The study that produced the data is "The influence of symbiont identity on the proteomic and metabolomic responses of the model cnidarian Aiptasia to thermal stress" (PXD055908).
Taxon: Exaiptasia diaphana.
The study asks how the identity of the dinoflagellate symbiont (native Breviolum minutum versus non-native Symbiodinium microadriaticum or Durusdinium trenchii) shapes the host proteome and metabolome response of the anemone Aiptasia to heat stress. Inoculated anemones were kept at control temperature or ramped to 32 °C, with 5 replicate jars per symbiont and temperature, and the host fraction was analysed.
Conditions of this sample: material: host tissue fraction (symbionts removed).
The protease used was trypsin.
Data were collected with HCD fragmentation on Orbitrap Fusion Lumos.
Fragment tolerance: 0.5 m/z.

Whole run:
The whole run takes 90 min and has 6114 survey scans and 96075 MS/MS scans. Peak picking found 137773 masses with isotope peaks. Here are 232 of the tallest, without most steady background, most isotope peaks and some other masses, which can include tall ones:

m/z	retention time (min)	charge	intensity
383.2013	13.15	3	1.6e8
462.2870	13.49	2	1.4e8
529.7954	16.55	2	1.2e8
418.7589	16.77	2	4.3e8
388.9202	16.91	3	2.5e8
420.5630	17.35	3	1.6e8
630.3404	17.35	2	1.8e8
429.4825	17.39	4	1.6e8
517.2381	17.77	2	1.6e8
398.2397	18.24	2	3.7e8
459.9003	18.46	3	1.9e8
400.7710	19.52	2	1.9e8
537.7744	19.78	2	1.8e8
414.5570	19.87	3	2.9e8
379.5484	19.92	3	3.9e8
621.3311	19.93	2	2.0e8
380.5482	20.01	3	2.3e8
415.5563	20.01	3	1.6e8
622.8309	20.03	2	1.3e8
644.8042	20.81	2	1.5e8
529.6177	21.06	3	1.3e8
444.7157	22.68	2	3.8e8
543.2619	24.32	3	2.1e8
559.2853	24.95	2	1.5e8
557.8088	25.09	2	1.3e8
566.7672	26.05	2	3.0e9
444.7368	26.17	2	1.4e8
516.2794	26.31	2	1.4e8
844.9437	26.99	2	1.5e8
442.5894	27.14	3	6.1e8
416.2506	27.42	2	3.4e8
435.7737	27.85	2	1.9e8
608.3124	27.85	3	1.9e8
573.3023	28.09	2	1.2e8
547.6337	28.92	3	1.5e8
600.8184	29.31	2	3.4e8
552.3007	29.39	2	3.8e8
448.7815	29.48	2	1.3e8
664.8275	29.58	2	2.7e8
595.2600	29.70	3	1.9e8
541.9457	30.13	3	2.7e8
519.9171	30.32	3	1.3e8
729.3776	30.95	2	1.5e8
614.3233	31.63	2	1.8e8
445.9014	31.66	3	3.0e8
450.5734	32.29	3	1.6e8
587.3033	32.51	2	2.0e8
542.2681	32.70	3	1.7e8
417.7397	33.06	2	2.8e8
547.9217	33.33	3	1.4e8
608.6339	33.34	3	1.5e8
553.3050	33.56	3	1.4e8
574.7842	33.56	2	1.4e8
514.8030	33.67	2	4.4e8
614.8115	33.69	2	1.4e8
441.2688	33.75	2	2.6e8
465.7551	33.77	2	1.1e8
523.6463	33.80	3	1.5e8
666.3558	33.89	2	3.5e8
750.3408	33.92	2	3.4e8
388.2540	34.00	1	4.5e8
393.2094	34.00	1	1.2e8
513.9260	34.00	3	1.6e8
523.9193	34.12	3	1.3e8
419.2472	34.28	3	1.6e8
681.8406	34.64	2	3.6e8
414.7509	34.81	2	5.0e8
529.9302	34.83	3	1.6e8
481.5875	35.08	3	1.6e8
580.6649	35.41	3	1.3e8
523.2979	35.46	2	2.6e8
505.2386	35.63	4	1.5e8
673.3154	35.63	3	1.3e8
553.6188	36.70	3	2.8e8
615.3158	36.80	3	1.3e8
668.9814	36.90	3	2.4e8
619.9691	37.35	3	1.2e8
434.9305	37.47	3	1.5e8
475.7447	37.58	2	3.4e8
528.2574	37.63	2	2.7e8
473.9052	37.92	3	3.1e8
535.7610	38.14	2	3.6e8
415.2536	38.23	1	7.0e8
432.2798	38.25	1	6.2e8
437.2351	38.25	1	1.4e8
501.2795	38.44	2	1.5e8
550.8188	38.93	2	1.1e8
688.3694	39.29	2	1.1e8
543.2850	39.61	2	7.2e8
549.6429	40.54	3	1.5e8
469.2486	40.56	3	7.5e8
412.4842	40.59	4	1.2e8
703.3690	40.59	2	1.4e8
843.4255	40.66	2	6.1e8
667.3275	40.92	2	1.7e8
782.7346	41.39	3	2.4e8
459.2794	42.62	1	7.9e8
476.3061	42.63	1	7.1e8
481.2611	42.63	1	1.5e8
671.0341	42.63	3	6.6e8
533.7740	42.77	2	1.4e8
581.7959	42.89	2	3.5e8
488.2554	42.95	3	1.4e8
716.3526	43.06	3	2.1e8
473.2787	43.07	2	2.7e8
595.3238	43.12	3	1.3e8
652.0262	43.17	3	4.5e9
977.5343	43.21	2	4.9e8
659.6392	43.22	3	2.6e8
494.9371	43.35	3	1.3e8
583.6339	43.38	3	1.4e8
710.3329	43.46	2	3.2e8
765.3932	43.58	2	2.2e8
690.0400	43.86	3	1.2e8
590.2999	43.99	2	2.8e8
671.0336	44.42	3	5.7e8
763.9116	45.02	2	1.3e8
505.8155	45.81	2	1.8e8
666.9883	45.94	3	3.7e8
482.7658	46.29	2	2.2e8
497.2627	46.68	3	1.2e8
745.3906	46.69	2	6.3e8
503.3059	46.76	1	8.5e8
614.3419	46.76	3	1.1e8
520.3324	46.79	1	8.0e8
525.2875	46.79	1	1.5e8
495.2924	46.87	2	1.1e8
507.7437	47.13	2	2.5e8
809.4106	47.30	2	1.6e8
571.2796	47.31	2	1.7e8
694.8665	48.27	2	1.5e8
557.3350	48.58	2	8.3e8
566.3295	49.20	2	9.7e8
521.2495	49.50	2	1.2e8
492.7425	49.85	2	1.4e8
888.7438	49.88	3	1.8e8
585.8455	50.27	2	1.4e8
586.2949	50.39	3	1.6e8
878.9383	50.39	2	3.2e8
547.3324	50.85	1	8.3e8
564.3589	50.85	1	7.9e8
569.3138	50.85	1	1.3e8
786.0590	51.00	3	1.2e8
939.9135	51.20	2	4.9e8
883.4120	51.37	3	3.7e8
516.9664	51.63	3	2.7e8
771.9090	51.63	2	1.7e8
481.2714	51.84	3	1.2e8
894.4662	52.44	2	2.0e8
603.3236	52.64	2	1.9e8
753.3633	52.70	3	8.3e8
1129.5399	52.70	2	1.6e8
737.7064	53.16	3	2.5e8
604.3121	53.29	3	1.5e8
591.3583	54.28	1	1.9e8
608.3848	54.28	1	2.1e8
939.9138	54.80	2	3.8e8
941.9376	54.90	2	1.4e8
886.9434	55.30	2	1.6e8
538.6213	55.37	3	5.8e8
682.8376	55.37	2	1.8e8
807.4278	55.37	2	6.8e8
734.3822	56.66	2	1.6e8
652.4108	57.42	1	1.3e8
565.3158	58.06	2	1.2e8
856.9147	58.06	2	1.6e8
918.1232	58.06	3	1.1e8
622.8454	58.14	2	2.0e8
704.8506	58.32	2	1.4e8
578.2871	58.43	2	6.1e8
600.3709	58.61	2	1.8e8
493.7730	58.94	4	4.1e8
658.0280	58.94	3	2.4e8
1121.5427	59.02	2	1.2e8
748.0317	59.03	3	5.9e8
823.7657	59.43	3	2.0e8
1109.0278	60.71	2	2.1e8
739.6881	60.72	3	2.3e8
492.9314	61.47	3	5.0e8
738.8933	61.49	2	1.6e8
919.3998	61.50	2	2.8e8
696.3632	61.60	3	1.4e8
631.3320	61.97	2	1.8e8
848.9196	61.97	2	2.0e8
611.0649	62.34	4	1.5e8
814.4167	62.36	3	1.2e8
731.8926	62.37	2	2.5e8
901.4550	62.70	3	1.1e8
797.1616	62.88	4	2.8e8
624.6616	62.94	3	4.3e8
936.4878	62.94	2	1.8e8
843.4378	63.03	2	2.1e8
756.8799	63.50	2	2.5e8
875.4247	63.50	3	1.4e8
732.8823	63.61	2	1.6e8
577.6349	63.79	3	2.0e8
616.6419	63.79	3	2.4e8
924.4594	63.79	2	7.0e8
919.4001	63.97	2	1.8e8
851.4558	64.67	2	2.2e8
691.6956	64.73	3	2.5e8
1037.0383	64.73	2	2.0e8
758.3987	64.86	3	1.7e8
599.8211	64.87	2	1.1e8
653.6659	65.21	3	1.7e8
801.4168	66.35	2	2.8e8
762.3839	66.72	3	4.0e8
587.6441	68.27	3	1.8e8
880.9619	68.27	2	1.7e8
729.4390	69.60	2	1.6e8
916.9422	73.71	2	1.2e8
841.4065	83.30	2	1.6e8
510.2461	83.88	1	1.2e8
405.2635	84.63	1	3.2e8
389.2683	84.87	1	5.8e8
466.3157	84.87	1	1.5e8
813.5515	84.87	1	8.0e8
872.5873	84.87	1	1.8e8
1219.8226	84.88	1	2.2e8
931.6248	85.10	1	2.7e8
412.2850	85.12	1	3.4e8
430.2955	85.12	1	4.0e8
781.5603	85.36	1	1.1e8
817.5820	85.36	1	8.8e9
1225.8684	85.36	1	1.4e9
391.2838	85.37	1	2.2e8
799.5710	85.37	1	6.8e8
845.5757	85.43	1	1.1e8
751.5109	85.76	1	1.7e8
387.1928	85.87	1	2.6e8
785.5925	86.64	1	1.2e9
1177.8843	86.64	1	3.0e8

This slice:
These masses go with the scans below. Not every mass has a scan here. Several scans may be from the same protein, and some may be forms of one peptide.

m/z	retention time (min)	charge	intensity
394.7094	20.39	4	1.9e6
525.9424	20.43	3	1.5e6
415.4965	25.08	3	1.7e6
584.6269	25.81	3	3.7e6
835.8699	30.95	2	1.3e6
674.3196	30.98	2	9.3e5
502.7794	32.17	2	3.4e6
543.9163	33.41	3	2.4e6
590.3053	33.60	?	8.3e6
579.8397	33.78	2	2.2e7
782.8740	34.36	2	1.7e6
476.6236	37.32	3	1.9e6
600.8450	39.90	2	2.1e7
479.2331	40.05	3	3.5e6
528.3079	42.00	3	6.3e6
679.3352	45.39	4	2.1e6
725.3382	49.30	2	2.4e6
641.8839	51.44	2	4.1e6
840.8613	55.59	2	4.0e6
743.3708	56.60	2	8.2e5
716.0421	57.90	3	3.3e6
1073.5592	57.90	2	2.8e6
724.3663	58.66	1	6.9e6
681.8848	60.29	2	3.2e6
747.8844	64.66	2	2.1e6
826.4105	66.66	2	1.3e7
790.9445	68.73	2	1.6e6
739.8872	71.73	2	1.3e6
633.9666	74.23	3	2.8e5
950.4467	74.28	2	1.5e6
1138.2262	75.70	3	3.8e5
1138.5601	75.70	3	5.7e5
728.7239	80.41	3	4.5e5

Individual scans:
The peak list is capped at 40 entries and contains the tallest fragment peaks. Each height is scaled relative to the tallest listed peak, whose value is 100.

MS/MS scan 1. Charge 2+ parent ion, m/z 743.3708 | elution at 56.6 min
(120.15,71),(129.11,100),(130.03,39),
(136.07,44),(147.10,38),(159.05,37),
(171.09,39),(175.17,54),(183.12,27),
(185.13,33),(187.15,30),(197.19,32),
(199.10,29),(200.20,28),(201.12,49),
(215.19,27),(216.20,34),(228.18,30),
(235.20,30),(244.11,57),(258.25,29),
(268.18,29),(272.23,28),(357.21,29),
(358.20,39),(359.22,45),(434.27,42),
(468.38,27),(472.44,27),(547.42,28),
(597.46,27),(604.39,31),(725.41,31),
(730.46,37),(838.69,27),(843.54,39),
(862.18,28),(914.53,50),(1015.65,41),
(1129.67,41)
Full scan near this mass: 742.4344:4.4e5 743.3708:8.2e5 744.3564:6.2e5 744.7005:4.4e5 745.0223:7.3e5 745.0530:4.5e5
Interpretation: NELNTALTSFGYR, probability 99%
From: Programmed cell death protein 6 (A0A913WZT1)
Peak annotations: immonium F (120.15); b_2 (244.11); y_1 (175.17); y_8 (914.53); immonium Y (136.07); y_9 (1015.65); y_10 (1129.67); y_7 (843.54); y_6 (730.46); a_2 (216.20); b_3 (357.21)

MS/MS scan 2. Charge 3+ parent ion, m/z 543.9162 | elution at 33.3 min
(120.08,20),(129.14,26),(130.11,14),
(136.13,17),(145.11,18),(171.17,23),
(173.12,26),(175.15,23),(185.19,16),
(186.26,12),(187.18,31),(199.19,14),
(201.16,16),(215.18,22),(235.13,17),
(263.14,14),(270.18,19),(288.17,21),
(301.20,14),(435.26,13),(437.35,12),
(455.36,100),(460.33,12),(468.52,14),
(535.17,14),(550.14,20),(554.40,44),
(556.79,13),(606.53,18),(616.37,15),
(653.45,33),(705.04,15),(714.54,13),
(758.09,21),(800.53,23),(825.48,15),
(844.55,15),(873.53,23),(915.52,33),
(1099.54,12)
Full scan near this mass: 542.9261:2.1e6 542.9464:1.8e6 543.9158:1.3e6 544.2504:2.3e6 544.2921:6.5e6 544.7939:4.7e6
Interpretation: DSTDVTDQDIDHLR, probability 99%
From: LIM zinc-binding domain-containing protein (A0A913Y972)
Peak annotations: y_5 (653.45); y_1 (175.15); y_2 (288.17); y_13^2+ (758.09); y_2-H2O (270.18); y_10^2+ (606.53); b_2-H2O (185.19); y_9^2+ (556.79); y_12^2+ (714.54)

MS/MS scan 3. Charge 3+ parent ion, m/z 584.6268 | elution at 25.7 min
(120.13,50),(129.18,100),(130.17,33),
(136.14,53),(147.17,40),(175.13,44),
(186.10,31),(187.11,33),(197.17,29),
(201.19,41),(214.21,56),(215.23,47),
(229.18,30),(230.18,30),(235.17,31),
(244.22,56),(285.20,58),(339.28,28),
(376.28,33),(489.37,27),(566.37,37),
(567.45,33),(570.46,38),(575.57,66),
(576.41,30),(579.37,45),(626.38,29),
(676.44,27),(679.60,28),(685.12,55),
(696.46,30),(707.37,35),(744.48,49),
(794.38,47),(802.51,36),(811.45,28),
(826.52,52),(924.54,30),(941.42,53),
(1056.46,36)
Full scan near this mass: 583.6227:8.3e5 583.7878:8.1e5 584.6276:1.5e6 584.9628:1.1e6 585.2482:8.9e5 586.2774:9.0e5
Interpretation: VNAVNDGGDNGLHLAASK, probability 99%
From: Protein kinase domain-containing protein (A0A913WW94)
Peak annotations: y_1-H2O (129.18); b_3 (285.20); b_2 (214.21); y_14^2+ (685.12); y_1 (147.17); y_12^2+ (570.46); y_4 (376.28); a_2 (186.10); y_6 (626.38); b_2-NH3 (197.17); y_5 (489.37)

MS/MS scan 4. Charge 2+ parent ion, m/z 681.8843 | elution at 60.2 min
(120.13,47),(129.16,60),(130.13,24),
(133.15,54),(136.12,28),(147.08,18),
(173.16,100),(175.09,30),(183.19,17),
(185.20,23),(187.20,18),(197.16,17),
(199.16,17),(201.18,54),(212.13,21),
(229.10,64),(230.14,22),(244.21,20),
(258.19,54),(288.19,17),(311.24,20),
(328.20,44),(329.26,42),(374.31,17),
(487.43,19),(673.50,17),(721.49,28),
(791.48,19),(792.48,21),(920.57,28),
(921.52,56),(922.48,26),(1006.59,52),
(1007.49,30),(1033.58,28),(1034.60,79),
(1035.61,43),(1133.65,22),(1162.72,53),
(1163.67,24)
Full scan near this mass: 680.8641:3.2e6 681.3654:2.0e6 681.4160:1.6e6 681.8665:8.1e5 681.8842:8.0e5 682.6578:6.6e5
Interpretation: TVGVGDISFLVQK, probability 99%
From: Lysophospholipid acyltransferase 5 (A0A913YRJ7)
Peak annotations: a_2 (173.16); y_1-H2O (129.16); b_2 (201.18); b_3 (258.19); y_11 (1162.72); y_9 (1006.59); immonium F (120.13); y_9 M+1 (1007.49); y_6 (721.49); y_11 M+1 (1163.67); y_4 (487.43); y_1 (147.08); y_3 (374.31); b_2-H2O (183.19)

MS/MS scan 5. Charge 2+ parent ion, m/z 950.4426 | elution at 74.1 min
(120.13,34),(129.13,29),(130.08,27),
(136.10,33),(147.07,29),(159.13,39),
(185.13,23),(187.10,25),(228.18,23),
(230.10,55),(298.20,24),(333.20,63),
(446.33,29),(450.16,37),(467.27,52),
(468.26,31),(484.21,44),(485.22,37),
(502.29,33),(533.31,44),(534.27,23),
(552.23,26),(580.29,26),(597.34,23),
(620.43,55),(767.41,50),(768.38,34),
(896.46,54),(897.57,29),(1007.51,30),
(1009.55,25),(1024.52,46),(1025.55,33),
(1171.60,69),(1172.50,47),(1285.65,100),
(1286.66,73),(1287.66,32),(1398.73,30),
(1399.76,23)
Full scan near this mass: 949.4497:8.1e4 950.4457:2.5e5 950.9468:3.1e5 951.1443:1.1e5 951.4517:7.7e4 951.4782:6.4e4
Interpretation: DNNGTINFQEFSSLWK, probability 99%
From: Programmed cell death protein 6 (A0A913WZT1)
Peak annotations: y_10 (1285.65); y_10 M+1 (1286.66); y_9 (1171.60); y_2 (333.20); y_5 (620.43); b_2 (230.10); y_7 (896.46); y_6 (767.41); y_9 M+1 (1172.50); y_8 (1024.52); y_4 (533.31); b_5-H2O (484.21); immonium W (159.13); immonium F (120.13); b_5 (502.29); y_8 M+1 (1025.55); y_11 (1398.73); y_8-NH3 (1007.51); y_1-H2O (129.13); y_7 M+1 (897.57); y_1 (147.07); y_3 (446.33); b_6-H2O (597.34); y_11 M+1 (1399.76)

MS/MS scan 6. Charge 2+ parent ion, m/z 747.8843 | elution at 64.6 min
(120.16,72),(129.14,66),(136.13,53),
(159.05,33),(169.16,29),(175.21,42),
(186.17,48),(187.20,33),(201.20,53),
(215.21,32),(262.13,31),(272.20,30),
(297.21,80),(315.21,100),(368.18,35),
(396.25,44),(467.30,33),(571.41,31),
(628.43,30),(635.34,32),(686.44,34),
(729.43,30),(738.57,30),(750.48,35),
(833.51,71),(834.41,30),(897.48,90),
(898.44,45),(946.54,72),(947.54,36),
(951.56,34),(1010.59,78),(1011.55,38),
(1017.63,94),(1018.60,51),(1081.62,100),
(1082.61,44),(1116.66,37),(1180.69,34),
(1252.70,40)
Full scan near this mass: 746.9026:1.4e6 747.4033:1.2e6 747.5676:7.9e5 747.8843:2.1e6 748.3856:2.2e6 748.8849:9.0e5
Interpretation: EGQVAIFDM[+15.9949]LLSR, probability 99%
From: Protein kinase domain-containing protein (A0A913WW94)
Peak annotations: y_9 (1081.62); b_3 (315.21); y_7 (897.48); b_3-H2O (297.21); y_8 (1010.59); immonium F (120.16); y_7 M+1 (898.44); y_9 M+1 (1082.61); b_4-H2O (396.25); y_1 (175.21); y_8 M+1 (1011.55); y_6 (750.48); y_10 (1180.69); a_2 (159.05); b_5-H2O (467.30); y_5 (635.34); y_2 (262.13); precursor-H2O^2+ (738.57); b_2-H2O (169.16)

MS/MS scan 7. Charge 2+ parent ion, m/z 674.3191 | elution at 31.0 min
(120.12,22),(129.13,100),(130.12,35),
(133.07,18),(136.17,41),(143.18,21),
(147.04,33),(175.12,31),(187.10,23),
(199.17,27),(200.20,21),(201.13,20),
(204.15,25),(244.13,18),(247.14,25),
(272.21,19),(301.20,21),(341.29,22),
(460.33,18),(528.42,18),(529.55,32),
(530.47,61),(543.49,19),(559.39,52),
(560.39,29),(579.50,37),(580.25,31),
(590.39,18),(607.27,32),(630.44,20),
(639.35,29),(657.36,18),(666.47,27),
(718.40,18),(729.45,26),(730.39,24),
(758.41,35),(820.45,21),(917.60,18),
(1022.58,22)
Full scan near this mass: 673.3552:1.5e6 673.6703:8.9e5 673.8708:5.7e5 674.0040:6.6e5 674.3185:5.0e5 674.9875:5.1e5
Interpretation: RELEEMEQQR, probability 35%; or QALQNMSQNEGK, probability 15%
Another sequence also explains some of the peaks.
Peak annotations (best match): a_1 (129.13); y_1 (175.12); b_5-H2O (639.35); y_6 (820.45); b_4 (528.42); b_5 (657.36); b_7 (917.60)

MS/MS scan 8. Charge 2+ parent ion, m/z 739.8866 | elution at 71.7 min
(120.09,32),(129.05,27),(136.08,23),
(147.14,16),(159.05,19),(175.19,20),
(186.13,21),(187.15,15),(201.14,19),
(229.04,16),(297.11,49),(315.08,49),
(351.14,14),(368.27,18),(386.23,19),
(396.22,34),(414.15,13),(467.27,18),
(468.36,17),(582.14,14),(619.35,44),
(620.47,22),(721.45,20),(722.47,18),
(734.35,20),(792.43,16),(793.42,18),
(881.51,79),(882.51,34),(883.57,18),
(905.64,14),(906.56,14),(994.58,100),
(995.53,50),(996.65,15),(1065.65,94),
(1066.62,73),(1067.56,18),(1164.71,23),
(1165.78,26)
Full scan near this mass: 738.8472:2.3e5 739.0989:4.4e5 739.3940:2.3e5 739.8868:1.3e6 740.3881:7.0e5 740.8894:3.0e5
Against scan 6, the neutral mass is about 16.00 Da lighter. Recurring here: scan 6's b_3 and y_1. Shifted by that mass: scan 6's y_5 to 619.35, y_6 to 734.35, y_7 to 881.51, y_8 to 994.58, y_9 to 1065.65.
Interpretation: EGQVAIFDMLLSR, probability 99%
From: Protein kinase domain-containing protein (A0A913WW94)
Peak annotations: y_8 (994.58); y_9 (1065.65); y_7 (881.51); y_9 M+1 (1066.62); y_8 M+1 (995.53); b_3 (315.08); b_3-H2O (297.11); y_5 (619.35); y_7 M+1 (882.51); b_4-H2O (396.22); immonium F (120.09); y_10 (1164.71); y_5 M+1 (620.47); y_6 (734.35); y_1 (175.19); a_4 (386.23); a_2 (159.05); b_5-H2O (467.27); b_2 (187.15); b_4 (414.15)

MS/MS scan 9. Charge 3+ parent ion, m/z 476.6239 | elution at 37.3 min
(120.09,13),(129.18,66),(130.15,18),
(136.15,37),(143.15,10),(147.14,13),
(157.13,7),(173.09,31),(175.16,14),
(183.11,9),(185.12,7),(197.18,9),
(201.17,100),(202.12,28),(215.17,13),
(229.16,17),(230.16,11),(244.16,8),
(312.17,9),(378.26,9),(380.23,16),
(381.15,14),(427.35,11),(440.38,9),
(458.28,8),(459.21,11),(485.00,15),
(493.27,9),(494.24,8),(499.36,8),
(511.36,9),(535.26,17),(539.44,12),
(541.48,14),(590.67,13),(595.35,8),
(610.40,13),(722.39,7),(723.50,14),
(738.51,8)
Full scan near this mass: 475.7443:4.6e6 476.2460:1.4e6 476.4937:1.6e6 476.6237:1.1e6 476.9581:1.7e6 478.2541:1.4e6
Interpretation: LRLQSQELLTVK, probability 65%
From: Uncharacterized protein (A0A913XIE1), if the peptide is right
Peak annotations: y_1-H2O (129.18); y_2-NH3 (229.16); b_8^2+ (485.00); b_9^2+ (541.48); y_1 (147.14); y_8^2+ (459.21); b_4-H2O (493.27); b_4 (511.36)

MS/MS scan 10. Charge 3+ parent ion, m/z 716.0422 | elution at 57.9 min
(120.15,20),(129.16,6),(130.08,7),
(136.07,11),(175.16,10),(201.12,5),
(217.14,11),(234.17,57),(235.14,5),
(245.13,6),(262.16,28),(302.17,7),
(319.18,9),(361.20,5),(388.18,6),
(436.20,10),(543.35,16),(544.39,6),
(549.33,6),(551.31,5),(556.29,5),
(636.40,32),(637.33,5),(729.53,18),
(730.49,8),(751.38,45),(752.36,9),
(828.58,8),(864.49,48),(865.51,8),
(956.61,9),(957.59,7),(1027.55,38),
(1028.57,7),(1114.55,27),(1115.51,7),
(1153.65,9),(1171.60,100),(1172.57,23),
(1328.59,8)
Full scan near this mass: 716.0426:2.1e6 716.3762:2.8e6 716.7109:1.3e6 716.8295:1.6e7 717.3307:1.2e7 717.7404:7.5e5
Interpretation: LSSGGATPDYLQQVSVPIASR, probability 90%
From: Uncharacterized protein (A0A913YKW9)
Peak annotations: y_2 (262.16); y_7 (729.53); y_5 (543.35); immonium Y (136.07); y_1 (175.16); y_9 (956.61); y_8 (828.58); y_7 M+1 (730.49); y_9 M+1 (957.59); y_2-NH3 (245.13); y_5 M+1 (544.39); b_2 (201.12); b_7-H2O (556.29)

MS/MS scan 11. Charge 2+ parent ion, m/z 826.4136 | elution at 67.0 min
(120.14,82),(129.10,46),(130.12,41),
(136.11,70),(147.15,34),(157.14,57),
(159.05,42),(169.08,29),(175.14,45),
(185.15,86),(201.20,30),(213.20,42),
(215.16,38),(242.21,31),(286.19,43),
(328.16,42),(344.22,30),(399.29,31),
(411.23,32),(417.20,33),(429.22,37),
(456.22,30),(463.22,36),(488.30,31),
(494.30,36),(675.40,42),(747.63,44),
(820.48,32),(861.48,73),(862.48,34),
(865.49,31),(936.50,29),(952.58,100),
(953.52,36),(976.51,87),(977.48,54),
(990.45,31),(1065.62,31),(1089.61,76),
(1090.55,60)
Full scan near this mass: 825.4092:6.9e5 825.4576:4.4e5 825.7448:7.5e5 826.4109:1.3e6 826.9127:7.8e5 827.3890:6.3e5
Interpretation: ASPDDTISSFLSNVAK, probability 90%; or AIYDVIDWTNVADR isolated at M+1, probability 5%
Another sequence also explains some of the peaks.
From: Nuclear protein localization protein 4 homolog (A0A913XYW1)
Peak annotations (best match): y_9 (952.58); immonium F (120.14); y_1-H2O (129.10); y_14^2+ (747.63); b_2 (159.05); y_9 M+1 (953.52); y_1 (147.15); y_10 (1065.62); y_8 (865.49)

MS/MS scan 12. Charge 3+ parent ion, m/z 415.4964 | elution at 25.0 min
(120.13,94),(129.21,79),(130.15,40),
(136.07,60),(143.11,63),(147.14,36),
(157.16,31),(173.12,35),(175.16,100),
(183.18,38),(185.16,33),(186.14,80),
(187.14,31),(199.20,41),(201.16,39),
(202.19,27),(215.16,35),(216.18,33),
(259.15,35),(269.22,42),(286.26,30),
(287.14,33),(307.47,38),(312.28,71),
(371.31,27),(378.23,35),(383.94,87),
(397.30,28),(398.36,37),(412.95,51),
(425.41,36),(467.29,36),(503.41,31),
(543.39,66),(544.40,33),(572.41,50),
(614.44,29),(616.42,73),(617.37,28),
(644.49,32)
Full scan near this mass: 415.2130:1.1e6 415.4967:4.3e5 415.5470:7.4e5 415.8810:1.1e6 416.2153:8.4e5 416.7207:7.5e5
Interpretation: no peptide assigned

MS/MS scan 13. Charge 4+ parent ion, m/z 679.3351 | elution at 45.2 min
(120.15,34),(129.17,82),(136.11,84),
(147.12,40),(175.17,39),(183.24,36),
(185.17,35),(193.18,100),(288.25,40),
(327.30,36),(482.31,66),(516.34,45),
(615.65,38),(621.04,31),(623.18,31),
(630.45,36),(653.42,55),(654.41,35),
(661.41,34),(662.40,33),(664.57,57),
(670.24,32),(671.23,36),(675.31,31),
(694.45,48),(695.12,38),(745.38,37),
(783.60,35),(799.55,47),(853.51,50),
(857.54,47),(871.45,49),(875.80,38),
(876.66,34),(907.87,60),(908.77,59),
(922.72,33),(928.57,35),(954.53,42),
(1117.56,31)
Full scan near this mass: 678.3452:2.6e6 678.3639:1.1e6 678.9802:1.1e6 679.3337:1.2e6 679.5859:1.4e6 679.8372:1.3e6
Interpretation: LRPDPYEYSHEPIYTAEHVELR, probability 99%
From: Acyl-CoA dehydrogenase 6 (A0A913X8T0)
Peak annotations: immonium Y (136.11); b_4 (482.31); y_11^2+ (664.57); y_5 (653.42); y_7 (853.51); b_7 (871.45); b_11^2+ (694.45); b_13^2+ (799.55); y_4 (516.34); y_8 (954.53); y_2 (288.25); y_1 (175.17); y_18^3+ (745.38); y_19^3+ (783.60); y_15^2+ (922.72); y_9 (1117.56)

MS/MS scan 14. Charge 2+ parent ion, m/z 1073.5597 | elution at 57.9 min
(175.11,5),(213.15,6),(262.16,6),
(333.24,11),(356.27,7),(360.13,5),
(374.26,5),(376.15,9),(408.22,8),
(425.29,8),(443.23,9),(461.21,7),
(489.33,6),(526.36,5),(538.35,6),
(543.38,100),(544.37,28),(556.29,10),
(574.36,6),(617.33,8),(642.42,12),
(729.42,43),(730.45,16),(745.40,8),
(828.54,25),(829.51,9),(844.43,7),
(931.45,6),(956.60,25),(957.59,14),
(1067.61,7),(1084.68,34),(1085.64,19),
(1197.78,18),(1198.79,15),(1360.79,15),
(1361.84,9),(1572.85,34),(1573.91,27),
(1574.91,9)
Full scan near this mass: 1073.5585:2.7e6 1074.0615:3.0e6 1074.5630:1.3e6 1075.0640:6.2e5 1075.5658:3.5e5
Same neutral mass as scan 10, at another charge and at about the same time. Recurring here: scan 10's y_1, y_2, y_5, y_7, y_8 and y_9.
Interpretation: LSSGGATPDYLQQVSVPIASR, probability 99%
From: Uncharacterized protein (A0A913YKW9)
Peak annotations: y_5 (543.38); y_7 (729.42); y_14 (1572.85); y_10 (1084.68); y_5 M+1 (544.37); y_14 M+1 (1573.91); y_9 (956.60); y_8 (828.54); y_10 M+1 (1085.64); y_11 (1197.78); y_7 M+1 (730.45); y_11 M+1 (1198.79); y_12 (1360.79); y_9 M+1 (957.59); y_6 (642.42); y_3 (333.24); b_7-H2O (556.29); y_8 M+1 (829.51); y_12 M+1 (1361.84); y_10-NH3 (1067.61); b_10-H2O (931.45); y_2 (262.16); b_7 (574.36); y_5-NH3 (526.36); a_5 (374.26); y_1 (175.11)

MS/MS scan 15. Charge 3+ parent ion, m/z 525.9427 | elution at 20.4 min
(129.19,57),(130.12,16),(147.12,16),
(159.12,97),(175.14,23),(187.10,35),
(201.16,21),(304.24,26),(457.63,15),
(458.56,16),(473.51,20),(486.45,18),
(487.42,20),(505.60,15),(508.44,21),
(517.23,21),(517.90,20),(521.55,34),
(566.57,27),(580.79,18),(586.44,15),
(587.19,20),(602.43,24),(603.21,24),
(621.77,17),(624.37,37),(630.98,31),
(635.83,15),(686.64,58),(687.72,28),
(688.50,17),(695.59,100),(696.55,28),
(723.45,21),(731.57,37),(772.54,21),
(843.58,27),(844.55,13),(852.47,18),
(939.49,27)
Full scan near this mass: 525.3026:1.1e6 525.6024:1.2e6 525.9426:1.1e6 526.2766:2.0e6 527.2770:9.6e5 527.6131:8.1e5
Interpretation: SVEEC[+57.0215]KAGLDAIKR, probability 99%
From: Uncharacterized protein (A0A913Y5G4)
Peak annotations: y_12^2+ (695.59); a_2 (159.12); y_12-H2O^2+ (686.64); b_2 (187.10); y_11^2+ (630.98); y_10^2+ (566.57); y_8 (843.58); y_5 (602.43); y_1 (175.14); y_7 (772.54); y_4 (487.42); b_5-H2O (587.19); b_11^2+ (580.79); y_9^2+ (486.45); y_8 M+1 (844.55)

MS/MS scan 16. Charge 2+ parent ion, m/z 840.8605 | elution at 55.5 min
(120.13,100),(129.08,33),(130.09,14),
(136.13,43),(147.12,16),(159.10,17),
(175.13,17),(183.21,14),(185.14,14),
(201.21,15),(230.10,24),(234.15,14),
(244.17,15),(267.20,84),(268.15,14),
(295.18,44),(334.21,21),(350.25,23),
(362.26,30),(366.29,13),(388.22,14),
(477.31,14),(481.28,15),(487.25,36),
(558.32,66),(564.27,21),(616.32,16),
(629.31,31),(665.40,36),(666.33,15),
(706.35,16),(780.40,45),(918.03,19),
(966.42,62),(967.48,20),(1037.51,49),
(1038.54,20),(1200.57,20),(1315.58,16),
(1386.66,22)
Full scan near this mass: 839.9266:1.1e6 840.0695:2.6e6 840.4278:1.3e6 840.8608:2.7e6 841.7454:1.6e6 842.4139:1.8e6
Interpretation: FFADYAWDTSDGASK, probability 99%
From: Uncharacterized protein (A0A913Y5G4)
Peak annotations: a_2 (267.20); y_9 (966.42); y_10 (1037.51); y_8 (780.40); b_2 (295.18); immonium Y (136.13); y_7 (665.40); y_1-H2O (129.08); y_4 (362.26); y_13 (1386.66); y_6 (564.27); y_9 M+1 (967.48); y_11 (1200.57); y_10 M+1 (1038.54); immonium W (159.10); y_12 (1315.58); a_5 (616.32); y_1 (147.12); b_4 (481.28); y_7 M+1 (666.33); y_5 (477.31); y_2 (234.15); b_3 (366.29)

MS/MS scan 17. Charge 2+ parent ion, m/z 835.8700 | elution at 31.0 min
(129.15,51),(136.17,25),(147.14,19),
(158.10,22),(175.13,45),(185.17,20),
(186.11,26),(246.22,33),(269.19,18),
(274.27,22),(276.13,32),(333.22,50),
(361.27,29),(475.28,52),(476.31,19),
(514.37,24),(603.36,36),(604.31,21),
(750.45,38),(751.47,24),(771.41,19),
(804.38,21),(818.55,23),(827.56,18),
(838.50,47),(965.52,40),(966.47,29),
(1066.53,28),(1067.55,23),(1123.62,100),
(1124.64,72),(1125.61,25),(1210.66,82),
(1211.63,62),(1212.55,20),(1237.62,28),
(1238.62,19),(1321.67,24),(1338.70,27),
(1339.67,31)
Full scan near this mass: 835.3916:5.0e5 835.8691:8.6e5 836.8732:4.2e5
Interpretation: NAM[+15.9949]QSGTQSFQNWR, probability 99%
From: NADH dehydrogenase [ubiquinone] iron-sulfur protein 4, mitochondrial (A0A913XIC6)
Peak annotations: y_9 (1123.62); y_10 (1210.66); y_9 M+1 (1124.64); y_10 M+1 (1211.63); y_3 (475.28); b_3 (333.22); y_1 (175.13); y_7 (965.52); y_5 (750.45); y_4 (603.36); y_2 (361.27); y_7 M+1 (966.47); y_8 (1066.53); y_11 (1338.70); b_2 (186.11); y_11-NH3 (1321.67); y_8 M+1 (1067.55); a_2 or y_1-NH3 (158.10); y_3 M+1 (476.31)

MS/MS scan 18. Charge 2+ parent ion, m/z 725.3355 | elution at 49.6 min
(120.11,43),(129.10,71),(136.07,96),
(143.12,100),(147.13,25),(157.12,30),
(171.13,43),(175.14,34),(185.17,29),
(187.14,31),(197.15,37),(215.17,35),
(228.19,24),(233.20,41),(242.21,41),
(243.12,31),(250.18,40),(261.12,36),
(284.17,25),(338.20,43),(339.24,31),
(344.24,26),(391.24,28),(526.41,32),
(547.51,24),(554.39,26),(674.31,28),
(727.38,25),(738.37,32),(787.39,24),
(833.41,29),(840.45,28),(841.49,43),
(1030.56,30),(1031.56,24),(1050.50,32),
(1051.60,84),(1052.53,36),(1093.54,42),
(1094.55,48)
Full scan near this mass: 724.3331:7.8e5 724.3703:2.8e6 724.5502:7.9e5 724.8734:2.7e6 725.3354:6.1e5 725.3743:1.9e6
Interpretation: AAVNAGNDM[+15.9949]SELNK, probability 85%
Peak annotations: b_2 (143.12); y_1-H2O (129.10); y_10 (1094.55); b_4-H2O (338.20); b_3 (242.21); y_2 (261.12); y_1 (147.13)

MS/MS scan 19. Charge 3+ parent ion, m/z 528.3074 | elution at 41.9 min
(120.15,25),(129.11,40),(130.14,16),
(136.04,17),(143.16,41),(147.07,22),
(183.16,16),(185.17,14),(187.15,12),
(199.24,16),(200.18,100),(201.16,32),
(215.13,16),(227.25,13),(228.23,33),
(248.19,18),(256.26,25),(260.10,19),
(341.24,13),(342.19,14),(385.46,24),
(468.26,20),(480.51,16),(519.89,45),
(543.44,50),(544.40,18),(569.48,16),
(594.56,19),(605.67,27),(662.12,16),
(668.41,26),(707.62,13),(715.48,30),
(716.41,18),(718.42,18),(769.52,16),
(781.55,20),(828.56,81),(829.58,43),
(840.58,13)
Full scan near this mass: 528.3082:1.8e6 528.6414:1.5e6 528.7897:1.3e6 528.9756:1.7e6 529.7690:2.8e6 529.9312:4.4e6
Interpretation: DLRISSAKMHAILK, probability 90%
From: SAP domain-containing protein (A0A913WPB9)
Peak annotations: y_10^2+ (543.44); y_1-H2O (129.11); b_11^2+ (605.67); y_1 (147.07); y_2 (260.10); y_7 (840.58); y_3^2+ (187.15)

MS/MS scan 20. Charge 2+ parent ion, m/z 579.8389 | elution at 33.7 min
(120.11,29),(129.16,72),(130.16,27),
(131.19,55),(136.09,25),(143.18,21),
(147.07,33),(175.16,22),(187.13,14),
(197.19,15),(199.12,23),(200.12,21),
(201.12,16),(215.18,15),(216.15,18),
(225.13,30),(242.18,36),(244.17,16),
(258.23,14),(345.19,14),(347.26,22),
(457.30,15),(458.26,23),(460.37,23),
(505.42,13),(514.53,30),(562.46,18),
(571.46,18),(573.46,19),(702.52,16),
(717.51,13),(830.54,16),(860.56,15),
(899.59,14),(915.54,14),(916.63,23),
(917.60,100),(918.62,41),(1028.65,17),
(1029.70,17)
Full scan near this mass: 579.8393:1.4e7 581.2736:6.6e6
Interpretation: LQSQELLTVK, probability 99%
From: Uncharacterized protein (A0A913XIE1)
Peak annotations: y_8 (917.60); y_1-H2O (129.16); y_8 M+1 (918.62); b_2 (242.18); y_1 (147.07); y_9-H2O^2+ (514.53); b_2-NH3 (225.13); y_4 (460.37); y_3 (347.26); y_5 (573.46); y_9-NH3 (1028.65); y_6 (702.52); y_7 (830.54); b_4 (457.30); y_8-H2O (899.59)

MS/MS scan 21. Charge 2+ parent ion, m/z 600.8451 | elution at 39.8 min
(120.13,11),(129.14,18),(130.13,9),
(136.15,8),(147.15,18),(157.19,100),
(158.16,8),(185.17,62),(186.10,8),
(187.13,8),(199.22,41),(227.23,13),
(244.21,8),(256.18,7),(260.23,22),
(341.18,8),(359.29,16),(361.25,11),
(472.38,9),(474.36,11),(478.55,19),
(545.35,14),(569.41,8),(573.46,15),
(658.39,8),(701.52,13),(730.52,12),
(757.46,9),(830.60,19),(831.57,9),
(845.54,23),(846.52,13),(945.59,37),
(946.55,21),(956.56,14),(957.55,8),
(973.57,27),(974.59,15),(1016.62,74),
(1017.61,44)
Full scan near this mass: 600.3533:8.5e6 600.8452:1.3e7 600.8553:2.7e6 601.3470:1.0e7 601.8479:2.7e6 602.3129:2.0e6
Interpretation: ALADEQTLVLK, probability 99%
From: Uncharacterized protein (A0A913YIA7)
Peak annotations: a_2 (157.19); y_9 (1016.62); b_2 (185.17); y_9 M+1 (1017.61); y_8 (945.59); y_2 (260.23); y_8 M+1 (946.55); y_7 (830.60); y_1 (147.15); y_1-H2O (129.14); y_3 (359.29); y_5 (573.46); y_6 (701.52); y_4 (472.38); y_7 M+1 (831.57); y_3-H2O (341.18); b_3 (256.18)

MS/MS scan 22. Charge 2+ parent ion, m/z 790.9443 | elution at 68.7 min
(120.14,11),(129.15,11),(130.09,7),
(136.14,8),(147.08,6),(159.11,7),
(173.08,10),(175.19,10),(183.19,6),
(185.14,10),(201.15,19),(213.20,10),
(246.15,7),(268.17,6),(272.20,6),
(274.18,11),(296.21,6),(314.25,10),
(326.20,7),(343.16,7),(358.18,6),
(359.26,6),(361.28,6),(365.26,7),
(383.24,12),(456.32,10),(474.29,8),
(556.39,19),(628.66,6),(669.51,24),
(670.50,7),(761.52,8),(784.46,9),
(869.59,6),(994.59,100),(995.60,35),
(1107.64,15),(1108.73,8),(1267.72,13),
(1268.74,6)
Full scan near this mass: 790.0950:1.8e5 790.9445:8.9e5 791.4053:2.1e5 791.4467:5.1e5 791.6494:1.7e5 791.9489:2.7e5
Interpretation: SLIC[+57.0215]LPLDLPGVQR, probability 99%
From: Acyl-CoA dehydrogenase 6 (A0A913X8T0)
Peak annotations: y_9 (994.59); y_9 M+1 (995.60); y_6 (669.51); b_2 (201.15); y_5 (556.39); y_10 (1107.64); y_11 (1267.72); b_4-H2O (456.32); a_2 (173.08); b_3 (314.25); y_1 (175.19); y_7 (784.46); b_4 (474.29); y_10 M+1 (1108.73); y_6 M+1 (670.50); b_2-H2O (183.19); y_11 M+1 (1268.74); b_3-H2O (296.21)

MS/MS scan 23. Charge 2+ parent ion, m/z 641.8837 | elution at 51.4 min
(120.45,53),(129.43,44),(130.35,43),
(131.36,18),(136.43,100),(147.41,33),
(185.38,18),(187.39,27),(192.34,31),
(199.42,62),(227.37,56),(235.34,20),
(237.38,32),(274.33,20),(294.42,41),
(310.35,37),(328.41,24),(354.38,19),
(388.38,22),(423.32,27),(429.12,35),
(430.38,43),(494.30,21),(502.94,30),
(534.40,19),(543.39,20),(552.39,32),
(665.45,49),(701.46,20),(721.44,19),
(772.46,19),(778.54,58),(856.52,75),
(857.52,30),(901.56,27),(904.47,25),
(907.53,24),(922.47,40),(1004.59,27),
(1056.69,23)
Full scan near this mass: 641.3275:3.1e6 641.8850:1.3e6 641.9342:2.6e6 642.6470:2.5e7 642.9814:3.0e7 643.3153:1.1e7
Interpretation: LITVPTDIPSVK, probability 99%
From: Pre-mRNA processing factor 4 (PRP4)-like domain-containing protein (A0A913XLB1)
Peak annotations: y_8 (856.52); a_2 (199.42); b_2 (227.37); y_4 (430.38); b_3-H2O (310.35); y_8^2+ (429.12); y_1 (147.41); y_8 M+1 (857.52); b_3 (328.41); y_10 (1056.69); y_5 (543.39)

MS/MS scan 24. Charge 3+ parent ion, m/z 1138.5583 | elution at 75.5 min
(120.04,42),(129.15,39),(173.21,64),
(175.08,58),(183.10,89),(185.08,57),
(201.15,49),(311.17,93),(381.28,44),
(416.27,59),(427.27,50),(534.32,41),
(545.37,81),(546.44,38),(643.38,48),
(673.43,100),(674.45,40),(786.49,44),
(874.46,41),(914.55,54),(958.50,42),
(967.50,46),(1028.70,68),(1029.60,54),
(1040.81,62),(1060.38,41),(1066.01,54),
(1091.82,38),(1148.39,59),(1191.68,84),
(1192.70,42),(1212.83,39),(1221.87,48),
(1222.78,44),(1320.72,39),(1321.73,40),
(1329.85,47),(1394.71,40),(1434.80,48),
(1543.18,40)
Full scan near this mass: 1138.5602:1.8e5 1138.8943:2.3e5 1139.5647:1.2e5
Interpretation: VTQPSIETDFNTFEQLQNEYNQIKEQIR isolated at M+1, probability 30%; or VTQPSIETDFNTFEQ[+0.9840]LQNEYNQIKEQIR, probability 25%; or VTQPSIETDFNTFEQLQ[+0.9840]NEYNQIKEQIR, probability 20%; or VTQPSIETDFNTFEQLQN[+0.9840]EYNQIKEQIR, probability 5%
From: Uncharacterized protein (A0A913YIA7), if the peptide is right
Peak annotations (best match): y_5 (673.43); b_3-H2O (311.17); b_2-H2O (183.10); y_9 (1191.68); y_4 (545.37); y_8 (1028.70); a_2 (173.21); y_16^2+ (1040.81); y_3 (416.27); y_18^2+ (1148.39); y_1 (175.08); y_7 (914.55); y_8 M+1 (1029.60); b_2 (201.15); y_19^2+ (1221.87); y_11 (1434.80); y_21^2+ (1329.85); y_6 (786.49); immonium F (120.04); y_9 M+1 (1192.70); y_25^2+ (1543.18); y_10 M+1 (1321.73); y_5 M+1 (674.45); y_10 (1320.72); y_4 M+1 (546.44)

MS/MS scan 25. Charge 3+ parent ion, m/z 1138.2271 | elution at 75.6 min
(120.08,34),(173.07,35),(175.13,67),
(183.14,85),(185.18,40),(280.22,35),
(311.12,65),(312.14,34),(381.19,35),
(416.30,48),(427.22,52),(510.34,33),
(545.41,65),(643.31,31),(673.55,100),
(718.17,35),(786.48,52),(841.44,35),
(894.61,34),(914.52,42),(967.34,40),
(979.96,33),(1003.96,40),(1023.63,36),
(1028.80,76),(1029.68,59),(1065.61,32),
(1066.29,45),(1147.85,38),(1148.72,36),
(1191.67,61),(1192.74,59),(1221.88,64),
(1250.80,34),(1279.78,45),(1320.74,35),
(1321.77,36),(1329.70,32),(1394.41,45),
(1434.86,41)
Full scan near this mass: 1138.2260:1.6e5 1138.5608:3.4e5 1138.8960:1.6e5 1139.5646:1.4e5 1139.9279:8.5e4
Interpretation: VTQPSIETDFNTFEQLQNEYNQIKEQIR, probability 99%
From: Uncharacterized protein (A0A913YIA7)
Peak annotations: y_5 (673.55); b_2-H2O (183.14); y_8 (1028.80); y_1 (175.13); y_4 (545.41); y_19^2+ (1221.88); y_9 (1191.67); y_8 M+1 (1029.68); y_6 (786.48); y_3 (416.30); y_22^2+ (1394.41); y_7 (914.52); y_11 or b_24^2+ (1434.86); y_15^2+ (967.34); y_18^2+ (1147.85); a_2 (173.07); y_11^2+ (718.17); y_10 (1320.74); immonium F (120.08); y_21^2+ (1329.70)

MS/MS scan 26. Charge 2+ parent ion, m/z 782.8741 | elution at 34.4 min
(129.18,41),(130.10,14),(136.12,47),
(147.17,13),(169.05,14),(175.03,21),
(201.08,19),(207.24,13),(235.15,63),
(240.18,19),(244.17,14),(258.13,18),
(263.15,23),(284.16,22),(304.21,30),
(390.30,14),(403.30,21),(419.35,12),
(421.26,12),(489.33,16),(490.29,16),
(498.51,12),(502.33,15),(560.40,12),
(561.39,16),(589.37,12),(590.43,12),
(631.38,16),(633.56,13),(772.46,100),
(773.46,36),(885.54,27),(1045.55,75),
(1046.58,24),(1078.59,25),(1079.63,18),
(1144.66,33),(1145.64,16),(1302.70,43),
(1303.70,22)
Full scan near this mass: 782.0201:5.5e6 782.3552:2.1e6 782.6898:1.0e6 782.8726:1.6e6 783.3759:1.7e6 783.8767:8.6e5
Interpretation: YVGTVC[+57.0215]LPQQDER, probability 99%
From: Uncharacterized protein (A0A913YUK5)
Peak annotations: y_6 (772.46); y_8 (1045.55); a_2 (235.15); y_11 (1302.70); y_6 M+1 (773.46); y_9 (1144.66); y_2 (304.21); y_7 (885.54); y_8 M+1 (1046.58); b_2 (263.15); y_11 M+1 (1303.70); b_4-H2O (403.30); y_9 M+1 (1145.64); b_5-H2O (502.33); y_3 (419.35); b_4 (421.26)

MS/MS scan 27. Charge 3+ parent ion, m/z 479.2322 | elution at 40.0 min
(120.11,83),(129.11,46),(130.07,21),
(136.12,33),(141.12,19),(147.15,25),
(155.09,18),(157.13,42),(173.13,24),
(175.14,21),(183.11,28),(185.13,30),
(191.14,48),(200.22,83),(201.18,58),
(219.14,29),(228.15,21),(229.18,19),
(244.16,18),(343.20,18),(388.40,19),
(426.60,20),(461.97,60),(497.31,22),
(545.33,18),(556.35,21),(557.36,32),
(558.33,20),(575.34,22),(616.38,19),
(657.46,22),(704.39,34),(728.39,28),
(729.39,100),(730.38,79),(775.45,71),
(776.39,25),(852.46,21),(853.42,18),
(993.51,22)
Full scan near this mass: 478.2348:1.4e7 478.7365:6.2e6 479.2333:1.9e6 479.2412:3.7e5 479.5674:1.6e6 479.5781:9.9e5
Interpretation: EEAIAFAESHGFK, probability 85%; or EAEIAFAESHGFK, probability 10%
Two adjacent residues could be the other way round.
From: NADH dehydrogenase [ubiquinone] iron-sulfur protein 4, mitochondrial (A0A913XIC6)
Peak annotations (best match): immonium F (120.11); y_7 (775.45); y_8^2+ (461.97); y_1-H2O (129.11); y_6 (704.39); y_5-H2O (557.36); y_1 (147.15); y_7 M+1 (776.39); y_5 (575.34); y_9 (993.51); y_9^2+ (497.31); y_7^2+ (388.40)

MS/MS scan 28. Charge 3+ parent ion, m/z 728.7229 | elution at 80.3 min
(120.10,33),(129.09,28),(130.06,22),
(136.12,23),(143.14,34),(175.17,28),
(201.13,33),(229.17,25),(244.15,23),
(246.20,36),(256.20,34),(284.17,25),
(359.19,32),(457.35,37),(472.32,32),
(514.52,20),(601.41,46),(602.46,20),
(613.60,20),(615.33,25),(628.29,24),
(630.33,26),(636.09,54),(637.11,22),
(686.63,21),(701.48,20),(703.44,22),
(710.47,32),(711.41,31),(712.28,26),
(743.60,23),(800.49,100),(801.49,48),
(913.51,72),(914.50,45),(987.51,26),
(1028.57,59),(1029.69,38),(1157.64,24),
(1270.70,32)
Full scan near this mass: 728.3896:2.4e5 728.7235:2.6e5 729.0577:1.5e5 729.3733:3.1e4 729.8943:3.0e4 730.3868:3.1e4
Interpretation: EGAVQDLLSPNFLKH[+57.0215]IMSK, probability 20%; or EGAVQDLLSPNFLK[+57.0215]HIMSK, probability 10%; or EGAVQDLLSPNFLKHIM[+57.0215]SK, probability 5%
The site of the modification is ambiguous.
From: Uncharacterized protein (A0A913Y5G4), if the peptide is right
Peak annotations (best match): y_6 (800.49); y_7 or b_9 (913.51); y_10^2+ or b_12^2+ (636.09); y_6 M+1 (801.49); b_9^2+ or y_7^2+ (457.35); immonium F (120.10); y_1-H2O (129.09); y_9-NH3 (1157.64)

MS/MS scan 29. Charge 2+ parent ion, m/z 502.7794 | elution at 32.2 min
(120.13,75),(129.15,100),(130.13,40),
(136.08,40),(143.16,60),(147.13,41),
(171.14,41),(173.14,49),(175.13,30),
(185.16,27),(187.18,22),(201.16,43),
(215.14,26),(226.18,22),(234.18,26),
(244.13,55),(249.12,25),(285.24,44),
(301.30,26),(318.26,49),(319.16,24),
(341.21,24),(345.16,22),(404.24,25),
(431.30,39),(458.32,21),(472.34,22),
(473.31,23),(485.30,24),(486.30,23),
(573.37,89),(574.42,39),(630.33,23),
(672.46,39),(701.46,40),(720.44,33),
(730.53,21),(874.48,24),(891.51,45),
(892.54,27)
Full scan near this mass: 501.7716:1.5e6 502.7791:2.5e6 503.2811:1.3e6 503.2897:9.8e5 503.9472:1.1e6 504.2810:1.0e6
Interpretation: LGNFAALNGK, probability 99%
From: LIM zinc-binding domain-containing protein (A0A913Y972)
Peak annotations: y_1-H2O (129.15); y_6 (573.37); immonium F (120.13); a_2 (143.16); y_3 (318.26); y_9 (891.51); b_3 (285.24); b_2 (171.14); y_1 (147.13); y_4 (431.30); y_7 (720.44); y_9 M+1 (892.54); a_4 (404.24); y_9-NH3 (874.48); b_5-H2O or y_5-NH3 (485.30); y_2-NH3 (187.18)

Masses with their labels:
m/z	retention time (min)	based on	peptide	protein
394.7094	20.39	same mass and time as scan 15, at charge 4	SVEEC[+57.0215]KAGLDAIKR	Uncharacterized protein (A0A913Y5G4)
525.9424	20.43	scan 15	SVEEC[+57.0215]KAGLDAIKR	Uncharacterized protein (A0A913Y5G4)
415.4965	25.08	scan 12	no label	-
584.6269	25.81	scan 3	VNAVNDGGDNGLHLAASK	Protein kinase domain-containing protein (A0A913WW94)
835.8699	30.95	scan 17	NAM[+15.9949]QSGTQSFQNWR	NADH dehydrogenase [ubiquinone] iron-sulfur protein 4, mitochondrial (A0A913XIC6)
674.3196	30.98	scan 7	RELEEMEQQR (only a guess)	-
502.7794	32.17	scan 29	LGNFAALNGK	LIM zinc-binding domain-containing protein (A0A913Y972)
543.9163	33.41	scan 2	DSTDVTDQDIDHLR	LIM zinc-binding domain-containing protein (A0A913Y972)
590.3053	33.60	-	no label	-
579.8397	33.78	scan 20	LQSQELLTVK	Uncharacterized protein (A0A913XIE1)
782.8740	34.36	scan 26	YVGTVC[+57.0215]LPQQDER	Uncharacterized protein (A0A913YUK5)
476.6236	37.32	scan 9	LRLQSQELLTVK (uncertain)	Uncharacterized protein (A0A913XIE1), if the peptide is right
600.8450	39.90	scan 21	ALADEQTLVLK	Uncharacterized protein (A0A913YIA7)
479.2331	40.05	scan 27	EEAIAFAESHGFK	NADH dehydrogenase [ubiquinone] iron-sulfur protein 4, mitochondrial (A0A913XIC6)
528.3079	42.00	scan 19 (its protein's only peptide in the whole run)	DLRISSAKMHAILK	SAP domain-containing protein (A0A913WPB9) (rests on one peptide)
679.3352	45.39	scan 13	LRPDPYEYSHEPIYTAEHVELR	Acyl-CoA dehydrogenase 6 (A0A913X8T0)
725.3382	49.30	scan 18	AAVNAGNDM[+15.9949]SELNK	-
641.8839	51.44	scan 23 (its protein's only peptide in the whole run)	LITVPTDIPSVK	Pre-mRNA processing factor 4 (PRP4)-like domain-containing protein (A0A913XLB1) (rests on one peptide)
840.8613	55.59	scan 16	FFADYAWDTSDGASK	Uncharacterized protein (A0A913Y5G4)
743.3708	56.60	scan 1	NELNTALTSFGYR	Programmed cell death protein 6 (A0A913WZT1)
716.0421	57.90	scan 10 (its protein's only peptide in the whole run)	LSSGGATPDYLQQVSVPIASR	Uncharacterized protein (A0A913YKW9) (rests on one peptide)
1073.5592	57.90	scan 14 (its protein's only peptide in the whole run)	LSSGGATPDYLQQVSVPIASR	Uncharacterized protein (A0A913YKW9) (rests on one peptide)
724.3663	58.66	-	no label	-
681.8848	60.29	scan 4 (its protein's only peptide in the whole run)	TVGVGDISFLVQK	Lysophospholipid acyltransferase 5 (A0A913YRJ7) (rests on one peptide)
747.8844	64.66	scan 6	EGQVAIFDM[+15.9949]LLSR	Protein kinase domain-containing protein (A0A913WW94)
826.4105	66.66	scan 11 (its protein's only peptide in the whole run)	ASPDDTISSFLSNVAK	Nuclear protein localization protein 4 homolog (A0A913XYW1) (rests on one peptide)
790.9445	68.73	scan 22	SLIC[+57.0215]LPLDLPGVQR	Acyl-CoA dehydrogenase 6 (A0A913X8T0)
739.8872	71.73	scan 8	EGQVAIFDMLLSR	Protein kinase domain-containing protein (A0A913WW94)
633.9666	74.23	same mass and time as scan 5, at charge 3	DNNGTINFQEFSSLWK	Programmed cell death protein 6 (A0A913WZT1)
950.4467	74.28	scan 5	DNNGTINFQEFSSLWK	Programmed cell death protein 6 (A0A913WZT1)
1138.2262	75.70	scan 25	VTQPSIETDFNTFEQLQNEYNQIKEQIR	Uncharacterized protein (A0A913YIA7)
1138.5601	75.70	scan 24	VTQPSIETDFNTFEQLQNEYNQIKEQIR isolated at M+1 (only a guess)	Uncharacterized protein (A0A913YIA7), if the peptide is right
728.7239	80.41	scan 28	EGAVQDLLSPNFLKH[+57.0215]IMSK (only a guess)	Uncharacterized protein (A0A913Y5G4), if the peptide is right

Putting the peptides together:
- Scans 1 and 5: 2 peptides of Programmed cell death protein 6 (A0A913WZT1). These scans cover residues 95-110 and 133-145 of its 212 residues.
- Scans 2 and 29: 2 peptides of LIM zinc-binding domain-containing protein (A0A913Y972). These scans cover residues 12-25 and 919-928 of its 973 residues.
- Scans 3, 6 and 8: 2 peptides of Protein kinase domain-containing protein (A0A913WW94). These scans cover residues 44-56 and 60-77 of its 448 residues.
- Scans 13 and 22: 2 peptides of Acyl-CoA dehydrogenase 6 (A0A913X8T0). These scans cover residues 32-53 and 224-237 of its 426 residues.
- Scans 15 and 16: 2 peptides of Uncharacterized protein (A0A913Y5G4). These scans cover residues 224-237 and 403-417 of its 533 residues. Scan 28 may belong here too.
- Scans 17 and 27: 2 peptides of NADH dehydrogenase [ubiquinone] iron-sulfur protein 4, mitochondrial (A0A913XIC6). These scans cover residues 79-92 and 126-138 of its 169 residues.
- Scans 21 and 25: 2 peptides of Uncharacterized protein (A0A913YIA7). These scans cover residues 105-132 and 161-171 of its 205 residues. Scan 24 may belong here too.